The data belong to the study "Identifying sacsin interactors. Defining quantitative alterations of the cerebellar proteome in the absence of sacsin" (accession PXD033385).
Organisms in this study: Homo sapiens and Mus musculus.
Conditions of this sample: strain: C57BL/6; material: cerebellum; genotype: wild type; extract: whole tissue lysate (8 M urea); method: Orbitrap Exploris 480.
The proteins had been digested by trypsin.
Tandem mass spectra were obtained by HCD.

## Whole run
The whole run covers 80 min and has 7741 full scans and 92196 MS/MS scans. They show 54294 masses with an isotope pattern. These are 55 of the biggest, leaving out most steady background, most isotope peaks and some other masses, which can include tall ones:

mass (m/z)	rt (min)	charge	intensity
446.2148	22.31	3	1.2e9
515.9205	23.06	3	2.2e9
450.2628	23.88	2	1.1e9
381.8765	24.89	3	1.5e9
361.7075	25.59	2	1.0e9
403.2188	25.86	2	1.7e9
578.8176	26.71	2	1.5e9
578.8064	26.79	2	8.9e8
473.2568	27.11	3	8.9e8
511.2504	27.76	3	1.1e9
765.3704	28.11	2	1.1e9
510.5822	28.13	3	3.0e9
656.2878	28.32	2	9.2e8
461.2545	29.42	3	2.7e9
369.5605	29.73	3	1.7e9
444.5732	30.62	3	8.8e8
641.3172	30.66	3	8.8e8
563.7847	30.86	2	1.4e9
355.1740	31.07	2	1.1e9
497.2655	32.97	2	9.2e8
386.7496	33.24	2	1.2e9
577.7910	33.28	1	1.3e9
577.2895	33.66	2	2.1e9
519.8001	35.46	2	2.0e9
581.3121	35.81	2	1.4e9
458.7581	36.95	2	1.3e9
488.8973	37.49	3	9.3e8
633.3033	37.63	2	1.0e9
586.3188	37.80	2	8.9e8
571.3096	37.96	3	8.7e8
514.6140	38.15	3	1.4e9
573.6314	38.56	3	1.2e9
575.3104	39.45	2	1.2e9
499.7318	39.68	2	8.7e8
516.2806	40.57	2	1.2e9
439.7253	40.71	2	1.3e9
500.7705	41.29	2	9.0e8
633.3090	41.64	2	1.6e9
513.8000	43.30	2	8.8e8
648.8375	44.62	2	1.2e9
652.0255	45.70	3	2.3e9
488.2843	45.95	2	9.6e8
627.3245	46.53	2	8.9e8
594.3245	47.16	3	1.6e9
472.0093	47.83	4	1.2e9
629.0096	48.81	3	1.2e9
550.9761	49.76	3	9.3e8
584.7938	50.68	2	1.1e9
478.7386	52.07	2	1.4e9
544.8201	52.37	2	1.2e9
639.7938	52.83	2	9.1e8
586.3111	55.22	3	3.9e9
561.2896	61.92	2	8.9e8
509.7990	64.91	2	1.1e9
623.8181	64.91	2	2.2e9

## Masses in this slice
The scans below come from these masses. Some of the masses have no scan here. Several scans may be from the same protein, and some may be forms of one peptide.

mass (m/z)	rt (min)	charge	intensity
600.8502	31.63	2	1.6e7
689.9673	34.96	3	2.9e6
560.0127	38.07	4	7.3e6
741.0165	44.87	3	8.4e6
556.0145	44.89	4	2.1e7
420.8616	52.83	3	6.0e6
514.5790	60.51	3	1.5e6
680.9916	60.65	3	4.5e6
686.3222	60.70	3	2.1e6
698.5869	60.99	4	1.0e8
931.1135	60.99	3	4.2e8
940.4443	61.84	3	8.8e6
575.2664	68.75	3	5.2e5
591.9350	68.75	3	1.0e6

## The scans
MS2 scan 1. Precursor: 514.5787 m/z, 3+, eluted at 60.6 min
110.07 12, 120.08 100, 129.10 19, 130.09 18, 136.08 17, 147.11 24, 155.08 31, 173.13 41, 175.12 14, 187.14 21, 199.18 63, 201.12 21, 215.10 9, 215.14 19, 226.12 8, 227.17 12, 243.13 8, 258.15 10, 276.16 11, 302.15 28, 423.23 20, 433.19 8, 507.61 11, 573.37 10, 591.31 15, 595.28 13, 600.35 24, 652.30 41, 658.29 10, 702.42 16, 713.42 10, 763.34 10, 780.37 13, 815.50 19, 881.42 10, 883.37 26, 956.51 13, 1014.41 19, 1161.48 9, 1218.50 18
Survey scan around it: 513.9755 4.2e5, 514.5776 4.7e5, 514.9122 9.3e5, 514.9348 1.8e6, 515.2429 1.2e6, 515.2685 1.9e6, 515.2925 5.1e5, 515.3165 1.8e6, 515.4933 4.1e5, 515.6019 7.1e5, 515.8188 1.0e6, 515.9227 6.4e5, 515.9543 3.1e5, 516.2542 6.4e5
Putative peptide: IIPGFMCQGGDFTR
Match probability: 0.99
Matched peaks: 175.12 = y1 | 276.16 = y2 | 423.23 = y3 | 595.28 = y5 | 652.30 = y6 | 780.37 = y7 | 883.37 = y8 | 1014.41 = y9 | 1161.48 = y10 | 1218.50 = y11 | 658.29 = y12²⁺ | 227.17 = b2 | 763.34 = y7-NH3 | 433.19 = y8-H2O²⁺ | 199.18 = a2 | 155.08 = internal-PG | 302.15 = internal-PGF | 120.08 = immonium F

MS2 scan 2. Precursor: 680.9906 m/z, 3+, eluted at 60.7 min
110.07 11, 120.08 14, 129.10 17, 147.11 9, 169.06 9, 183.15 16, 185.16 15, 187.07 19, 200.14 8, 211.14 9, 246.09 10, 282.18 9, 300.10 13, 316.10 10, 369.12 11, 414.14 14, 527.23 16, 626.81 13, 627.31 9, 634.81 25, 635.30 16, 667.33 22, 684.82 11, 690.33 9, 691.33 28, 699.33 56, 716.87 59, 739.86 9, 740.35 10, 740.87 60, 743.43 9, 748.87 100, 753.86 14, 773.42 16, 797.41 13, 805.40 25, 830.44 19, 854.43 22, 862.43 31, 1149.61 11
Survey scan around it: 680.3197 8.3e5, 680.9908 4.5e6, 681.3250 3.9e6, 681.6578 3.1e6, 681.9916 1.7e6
Putative peptide: EGMNIVEAM[+15.9949]ERFGSRNGK
Match probability: 0.90
Matched peaks: 147.11 = y1 | 634.81 = y11²⁺ | 699.33 = y12²⁺ | 748.87 = y13²⁺ | 805.40 = y14²⁺ | 862.43 = y15²⁺ | 187.07 = b2 | 129.10 = y1-H2O | 667.33 = y12-CH4SO²⁺ | 690.33 = y12-H2O²⁺ | 716.87 = y13-CH4SO²⁺ | 739.86 = y13-H2O²⁺ | 740.35 = y13-NH3²⁺ | 830.44 = y15-CH4SO²⁺ | 169.06 = b2-H2O | 300.10 = b3-H2O | 414.14 = b4-H2O | 527.23 = b5-H2O | 246.09 = internal-MN | 120.08 = immonium F

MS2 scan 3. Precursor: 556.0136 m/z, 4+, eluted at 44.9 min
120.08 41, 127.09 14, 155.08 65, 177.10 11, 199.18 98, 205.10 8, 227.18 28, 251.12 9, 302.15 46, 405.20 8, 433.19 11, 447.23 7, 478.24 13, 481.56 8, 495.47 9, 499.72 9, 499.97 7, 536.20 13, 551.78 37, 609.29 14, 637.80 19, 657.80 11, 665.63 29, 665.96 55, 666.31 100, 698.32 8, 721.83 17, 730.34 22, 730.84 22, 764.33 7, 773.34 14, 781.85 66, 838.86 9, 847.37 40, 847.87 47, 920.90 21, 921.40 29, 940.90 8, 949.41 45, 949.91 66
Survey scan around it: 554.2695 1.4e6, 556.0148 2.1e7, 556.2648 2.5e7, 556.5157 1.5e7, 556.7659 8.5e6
Putative peptide: IIPGFMCQGGDFTRHNGTGGR
Match probability: 0.99
Matched peaks: 447.23 = y5 | 478.24 = y9²⁺ | 551.78 = y10²⁺ | 609.29 = y11²⁺ | 637.80 = y12²⁺ | 666.31 = y13²⁺ | 730.34 = y14²⁺ | 781.85 = y15²⁺ | 847.37 = y16²⁺ | 920.90 = y17²⁺ | 949.41 = y18²⁺ | 665.63 = y19³⁺ | 227.18 = b2 | 657.80 = y13-NH3²⁺ | 721.83 = y14-NH3²⁺ | 773.34 = y15-NH3²⁺ | 838.86 = y16-NH3²⁺ | 940.90 = y18-NH3²⁺ | 199.18 = a2 | 127.09 = internal-PG-CO | 155.08 = internal-PG | 177.10 = internal-GF-CO | 205.10 = internal-GF | 302.15 = internal-PGF | 433.19 = internal-PGFM | 536.20 = internal-PGFMC | 120.08 = immonium F | 665.96 = y19³⁺ iso1 | 730.84 = y14²⁺ iso1 | 847.87 = y16²⁺ iso1 | 921.40 = y17²⁺ iso1 | 949.91 = y18²⁺ iso1

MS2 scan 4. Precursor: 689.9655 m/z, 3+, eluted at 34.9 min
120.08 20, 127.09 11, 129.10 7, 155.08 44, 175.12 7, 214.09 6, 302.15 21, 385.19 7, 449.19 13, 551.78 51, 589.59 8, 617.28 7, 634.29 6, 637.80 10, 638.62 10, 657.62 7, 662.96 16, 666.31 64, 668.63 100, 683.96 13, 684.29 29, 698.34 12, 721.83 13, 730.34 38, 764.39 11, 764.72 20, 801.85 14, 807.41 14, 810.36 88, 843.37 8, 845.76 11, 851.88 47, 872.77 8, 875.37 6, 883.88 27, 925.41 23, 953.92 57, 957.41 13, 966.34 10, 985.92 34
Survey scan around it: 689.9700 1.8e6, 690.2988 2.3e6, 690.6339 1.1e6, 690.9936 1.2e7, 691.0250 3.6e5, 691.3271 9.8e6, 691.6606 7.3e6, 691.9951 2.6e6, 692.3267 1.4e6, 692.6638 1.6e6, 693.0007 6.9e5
Relative to scan 3, the neutral mass is about 153.15 Da lighter. Shared peaks include scan 3's y10²⁺, y12²⁺, y13²⁺ and y14²⁺.
Putative peptide: PGFM[+15.9949]C[+57.0215]QGGDFTRHNGTGGR
Match probability: 0.99
Matched peaks: 175.12 = y1 | 698.34 = y7 | 551.78 = y10²⁺ | 637.80 = y12²⁺ | 666.31 = y13²⁺ | 730.34 = y14²⁺ | 810.36 = y15²⁺ | 883.88 = y16²⁺ | 957.41 = y17²⁺ | 985.92 = y18²⁺ | 657.62 = y18³⁺ | 155.08 = b2 | 302.15 = b3 | 449.19 = b4 | 966.34 = b9 | 721.83 = y14-NH3²⁺ | 801.85 = y15-NH3²⁺ | 851.88 = y16-CH4SO²⁺ | 875.37 = y16-NH3²⁺ | 925.41 = y17-CH4SO²⁺ | 953.92 = y18-CH4SO²⁺ | 385.19 = b4-CH4SO | 127.09 = a2 | 668.63 = p-CH4SO³⁺ | 683.96 = p-H2O³⁺ | 684.29 = p-NH3³⁺ | 120.08 = immonium F

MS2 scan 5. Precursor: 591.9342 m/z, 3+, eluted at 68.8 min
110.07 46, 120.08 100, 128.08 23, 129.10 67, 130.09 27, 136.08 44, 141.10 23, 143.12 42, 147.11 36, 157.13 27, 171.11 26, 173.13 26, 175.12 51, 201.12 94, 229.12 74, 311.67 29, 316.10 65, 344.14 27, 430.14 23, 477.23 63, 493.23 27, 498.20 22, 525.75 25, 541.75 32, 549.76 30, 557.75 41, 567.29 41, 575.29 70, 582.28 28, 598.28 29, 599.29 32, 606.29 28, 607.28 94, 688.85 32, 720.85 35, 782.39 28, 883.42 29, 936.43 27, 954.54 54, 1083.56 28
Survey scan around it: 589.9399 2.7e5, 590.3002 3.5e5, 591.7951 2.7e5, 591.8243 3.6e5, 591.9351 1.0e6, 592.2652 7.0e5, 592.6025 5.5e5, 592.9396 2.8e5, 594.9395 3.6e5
Putative peptide: EGM[+15.9949]NIVEAM[+31.9898]ERFGSR
Match probability: 0.35
Matched peaks: 175.12 = y1 | 311.67 = y5²⁺ | 493.23 = y8²⁺ | 557.75 = y9²⁺ | 607.28 = y10²⁺ | 720.85 = y12²⁺ | 598.28 = y10-H2O²⁺ | 316.10 = b3-H2O | 430.14 = b4-H2O | 120.08 = immonium F

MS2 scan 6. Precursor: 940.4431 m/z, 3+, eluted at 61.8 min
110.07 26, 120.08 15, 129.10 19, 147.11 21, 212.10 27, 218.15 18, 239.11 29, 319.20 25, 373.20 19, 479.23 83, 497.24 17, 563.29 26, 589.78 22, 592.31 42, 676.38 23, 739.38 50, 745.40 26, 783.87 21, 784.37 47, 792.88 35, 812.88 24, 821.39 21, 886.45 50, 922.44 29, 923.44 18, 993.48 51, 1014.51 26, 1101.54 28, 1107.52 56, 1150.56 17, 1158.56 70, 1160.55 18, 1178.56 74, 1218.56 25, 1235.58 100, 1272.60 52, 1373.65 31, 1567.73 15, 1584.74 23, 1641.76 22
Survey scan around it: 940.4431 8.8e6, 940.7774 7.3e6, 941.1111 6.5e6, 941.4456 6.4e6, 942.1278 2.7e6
Putative peptide: HTGPGILS[+27.9949]MANAGPNTNGSQFFIC[+57.0215]TAK
Match probability: 0.75
Matched peaks: 147.11 = y1 | 218.15 = y2 | 319.20 = y3 | 479.23 = y4 | 592.31 = y5 | 739.38 = y6 | 886.45 = y7 | 1014.51 = y8 | 1101.54 = y9 | 1158.56 = y10 | 1272.60 = y11 | 1373.65 = y12 | 1584.74 = y14 | 792.88 = y14²⁺ | 1641.76 = y15 | 821.39 = y15²⁺ | 239.11 = b2 | 563.29 = b6 | 676.38 = b7 | 922.44 = b9 | 993.48 = b10 | 497.24 = b10²⁺ | 1107.52 = b11 | 1178.56 = b12 | 589.78 = b12²⁺ | 1235.58 = b13 | 129.10 = y1-H2O | 1567.73 = y14-NH3 | 783.87 = y14-H2O²⁺ | 784.37 = y14-NH3²⁺ | 812.88 = y15-NH3²⁺ | 1160.55 = b12-H2O | 1218.56 = b13-NH3 | 1150.56 = a12 | 212.10 = internal-PN | 110.07 = immonium H | 120.08 = immonium F

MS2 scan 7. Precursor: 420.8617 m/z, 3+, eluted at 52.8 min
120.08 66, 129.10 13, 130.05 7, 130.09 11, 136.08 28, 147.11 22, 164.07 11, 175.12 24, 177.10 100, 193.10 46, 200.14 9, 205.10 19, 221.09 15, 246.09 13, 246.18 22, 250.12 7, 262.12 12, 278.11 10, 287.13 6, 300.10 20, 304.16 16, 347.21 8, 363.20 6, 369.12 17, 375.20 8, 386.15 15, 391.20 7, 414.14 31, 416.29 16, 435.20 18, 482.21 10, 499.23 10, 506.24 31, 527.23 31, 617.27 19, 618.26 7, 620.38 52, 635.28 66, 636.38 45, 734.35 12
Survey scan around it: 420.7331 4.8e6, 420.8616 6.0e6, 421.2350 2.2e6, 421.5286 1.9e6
Putative peptide: [-18.0106]-EGMNIVEAMER
Match probability: 0.70
Matched peaks: 175.12 = y1 | 304.16 = y2 | 435.20 = y3 | 506.24 = y4 | 635.28 = y5 | 734.35 = y6 | 300.10 = b3 | 414.14 = b4 | 527.23 = b5 | 287.13 = y2-NH3 | 617.27 = y5-H2O | 386.15 = a4 | 499.23 = a5

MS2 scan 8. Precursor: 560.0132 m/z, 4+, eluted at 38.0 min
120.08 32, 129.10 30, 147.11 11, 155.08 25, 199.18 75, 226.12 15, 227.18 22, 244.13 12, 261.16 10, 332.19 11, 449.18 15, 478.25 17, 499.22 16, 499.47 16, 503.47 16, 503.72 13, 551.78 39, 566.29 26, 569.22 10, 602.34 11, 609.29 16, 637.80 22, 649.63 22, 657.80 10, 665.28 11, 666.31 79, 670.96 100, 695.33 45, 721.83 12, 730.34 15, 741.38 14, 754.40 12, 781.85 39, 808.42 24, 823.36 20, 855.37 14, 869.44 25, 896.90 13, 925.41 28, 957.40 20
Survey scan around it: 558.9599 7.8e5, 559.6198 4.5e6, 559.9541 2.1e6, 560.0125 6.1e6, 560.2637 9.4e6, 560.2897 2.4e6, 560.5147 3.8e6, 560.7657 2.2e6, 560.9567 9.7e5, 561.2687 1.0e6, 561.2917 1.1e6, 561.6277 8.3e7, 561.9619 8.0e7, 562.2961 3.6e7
Against scan 3, the neutral mass is about 16.00 Da heavier. The peaks in common include scan 3's b2, y9²⁺, y10²⁺, y11²⁺, y12²⁺, y13²⁺, y14²⁺ and y15²⁺. Moved by the same mass, divided by the ion's charge: scan 3's y18²⁺ to 957.40, y19³⁺ to 670.96.
Putative peptide: IIPGFM[+15.9949]CQGGDFTRHNGTGGR
Match probability: 0.85
Also possible: IIP[+15.9949]GFMCQGGDFTRHNGTGGR (0.10)
Matched peaks (best match): 478.25 = y9²⁺ | 551.78 = y10²⁺ | 609.29 = y11²⁺ | 637.80 = y12²⁺ | 666.31 = y13²⁺ | 730.34 = y14²⁺ | 781.85 = y15²⁺ | 957.40 = y18²⁺ | 670.96 = y19³⁺ | 503.47 = y19⁴⁺ | 227.18 = b2 | 657.80 = y13-NH3²⁺ | 721.83 = y14-NH3²⁺ | 925.41 = y18-CH4SO²⁺ | 199.18 = a2 | 155.08 = internal-PG | 449.18 = internal-PGFM[+15.9949] | 120.08 = immonium F | 503.72 = y19⁴⁺ iso1

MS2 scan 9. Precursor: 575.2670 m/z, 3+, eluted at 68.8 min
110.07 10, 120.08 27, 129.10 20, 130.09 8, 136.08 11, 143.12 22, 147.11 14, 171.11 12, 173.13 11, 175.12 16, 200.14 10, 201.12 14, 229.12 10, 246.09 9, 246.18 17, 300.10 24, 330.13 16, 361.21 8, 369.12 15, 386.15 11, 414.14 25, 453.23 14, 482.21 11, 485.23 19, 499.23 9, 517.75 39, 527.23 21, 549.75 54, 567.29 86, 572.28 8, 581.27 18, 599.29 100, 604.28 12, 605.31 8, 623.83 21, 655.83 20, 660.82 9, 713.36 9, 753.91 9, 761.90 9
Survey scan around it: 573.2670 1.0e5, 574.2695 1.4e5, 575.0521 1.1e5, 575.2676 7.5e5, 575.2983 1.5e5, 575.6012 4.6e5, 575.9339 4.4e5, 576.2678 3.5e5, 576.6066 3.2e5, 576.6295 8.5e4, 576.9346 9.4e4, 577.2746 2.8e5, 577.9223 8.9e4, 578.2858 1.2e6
Putative peptide: [-18.0106]-EGMNIVEAM[+15.9949]ERFGSR
Match probability: 0.40
Matched peaks: 175.12 = y1 | 485.23 = y8²⁺ | 549.75 = y9²⁺ | 599.29 = y10²⁺ | 655.83 = y11²⁺ | 300.10 = b3 | 414.14 = b4 | 527.23 = b5 | 605.31 = y5-NH3 | 453.23 = y8-CH4SO²⁺ | 517.75 = y9-CH4SO²⁺ | 567.29 = y10-CH4SO²⁺ | 623.83 = y11-CH4SO²⁺ | 386.15 = a4 | 499.23 = a5 | 120.08 = immonium F

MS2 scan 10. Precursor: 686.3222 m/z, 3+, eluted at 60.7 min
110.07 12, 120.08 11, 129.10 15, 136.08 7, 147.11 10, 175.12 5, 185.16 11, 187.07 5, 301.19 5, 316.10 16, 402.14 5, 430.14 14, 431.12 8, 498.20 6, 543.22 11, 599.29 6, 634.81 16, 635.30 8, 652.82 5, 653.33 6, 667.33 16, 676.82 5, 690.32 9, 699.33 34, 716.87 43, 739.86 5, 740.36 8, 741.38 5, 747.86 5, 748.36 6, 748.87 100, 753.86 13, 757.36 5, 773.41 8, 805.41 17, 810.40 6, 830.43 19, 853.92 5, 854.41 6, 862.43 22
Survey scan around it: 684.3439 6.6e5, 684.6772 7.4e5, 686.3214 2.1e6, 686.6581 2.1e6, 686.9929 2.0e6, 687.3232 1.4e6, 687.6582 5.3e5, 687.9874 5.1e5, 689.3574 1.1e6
Relative to scan 2, this peptide measures about 15.99 Da heavier. The peaks in common include that scan's b2, y1, y11²⁺, y12²⁺, y13²⁺, y14²⁺ and y15²⁺.
Putative peptide: EGM[+15.9949]NIVEAM[+15.9949]ERFGSRNGK
Match probability: 0.90
Matched peaks: 147.11 = y1 | 599.29 = y10²⁺ | 634.81 = y11²⁺ | 699.33 = y12²⁺ | 748.87 = y13²⁺ | 805.41 = y14²⁺ | 862.43 = y15²⁺ | 187.07 = b2 | 129.10 = y1-H2O | 667.33 = y12-CH4SO²⁺ | 690.32 = y12-H2O²⁺ | 716.87 = y13-CH4SO²⁺ | 739.86 = y13-H2O²⁺ | 740.36 = y13-NH3²⁺ | 773.41 = y14-CH4SO²⁺ | 830.43 = y15-CH4SO²⁺ | 853.92 = y15-NH3²⁺ | 316.10 = b3-H2O | 430.14 = b4-H2O | 431.12 = b4-NH3 | 543.22 = b5-H2O | 120.08 = immonium F

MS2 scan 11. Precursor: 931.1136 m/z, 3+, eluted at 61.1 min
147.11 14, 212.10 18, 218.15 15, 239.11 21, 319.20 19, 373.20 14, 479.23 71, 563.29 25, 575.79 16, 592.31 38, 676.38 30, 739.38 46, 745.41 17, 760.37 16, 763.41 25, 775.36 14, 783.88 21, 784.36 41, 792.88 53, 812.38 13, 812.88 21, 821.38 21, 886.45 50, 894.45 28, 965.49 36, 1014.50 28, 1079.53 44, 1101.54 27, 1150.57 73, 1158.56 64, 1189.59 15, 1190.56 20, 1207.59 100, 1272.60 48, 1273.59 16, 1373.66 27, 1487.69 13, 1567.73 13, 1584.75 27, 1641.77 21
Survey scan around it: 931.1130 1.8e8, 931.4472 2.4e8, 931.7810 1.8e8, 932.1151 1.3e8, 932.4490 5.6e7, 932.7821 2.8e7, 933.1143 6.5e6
Putative peptide: HTGPGILSMANAGPNTNGSQFFIC[+57.0215]TAK
Match probability: 0.99
Matched peaks: 147.11 = y1 | 218.15 = y2 | 319.20 = y3 | 479.23 = y4 | 592.31 = y5 | 739.38 = y6 | 886.45 = y7 | 1014.50 = y8 | 1101.54 = y9 | 1158.56 = y10 | 1272.60 = y11 | 1373.66 = y12 | 1487.69 = y13 | 1584.75 = y14 | 792.88 = y14²⁺ | 1641.77 = y15 | 821.38 = y15²⁺ | 239.11 = b2 | 563.29 = b6 | 676.38 = b7 | 763.41 = b8 | 894.45 = b9 | 965.49 = b10 | 1079.53 = b11 | 1150.57 = b12 | 575.79 = b12²⁺ | 1207.59 = b13 | 760.37 = b16²⁺ | 1567.73 = y14-NH3 | 783.88 = y14-H2O²⁺ | 784.36 = y14-NH3²⁺ | 812.38 = y15-H2O²⁺ | 812.88 = y15-NH3²⁺ | 745.41 = b8-H2O | 373.20 = b8-H2O²⁺ | 1190.56 = b13-NH3 | 212.10 = internal-PN

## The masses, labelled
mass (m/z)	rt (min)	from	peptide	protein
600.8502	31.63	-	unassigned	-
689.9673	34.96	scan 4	PGFM[+15.9949]C[+57.0215]QGGDFTRHNGTGGR	Ppia
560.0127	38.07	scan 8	IIPGFM[+15.9949]CQGGDFTRHNGTGGR (site uncertain)	Ppia
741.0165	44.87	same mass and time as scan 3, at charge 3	IIPGFMCQGGDFTRHNGTGGR	Ppia
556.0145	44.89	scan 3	IIPGFMCQGGDFTRHNGTGGR	Ppia
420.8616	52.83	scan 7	[-18.0106]-EGMNIVEAMER (uncertain)	Ppia, if the peptide is right
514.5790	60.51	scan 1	IIPGFMCQGGDFTR	Ppia (or a close relative)
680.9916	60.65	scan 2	EGMNIVEAM[+15.9949]ERFGSRNGK	Ppia
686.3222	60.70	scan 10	EGM[+15.9949]NIVEAM[+15.9949]ERFGSRNGK	Ppia
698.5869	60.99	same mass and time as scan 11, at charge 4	HTGPGILSMANAGPNTNGSQFFIC[+57.0215]TAK	Ppia
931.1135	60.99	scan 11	HTGPGILSMANAGPNTNGSQFFIC[+57.0215]TAK	Ppia
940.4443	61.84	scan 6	HTGPGILS[+27.9949]MANAGPNTNGSQFFIC[+57.0215]TAK (uncertain)	Ppia, if the peptide is right
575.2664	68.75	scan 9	[-18.0106]-EGMNIVEAM[+15.9949]ERFGSR (only a guess)	Ppia, if the peptide is right
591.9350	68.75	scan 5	EGM[+15.9949]NIVEAM[+31.9898]ERFGSR (only a guess)	Ppia, if the peptide is right

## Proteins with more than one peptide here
- Scans 1, 2, 3, 4, 8, 10 and 11: 5 peptides of Peptidyl-prolyl cis-trans isomerase A (Ppia, P17742). These scans cover residues 56-76, 92-118 and 134-151 of its 164 residues. 1 of the peptides could also come from a close relative. Scans 5, 6, 7 and 9 may belong here too.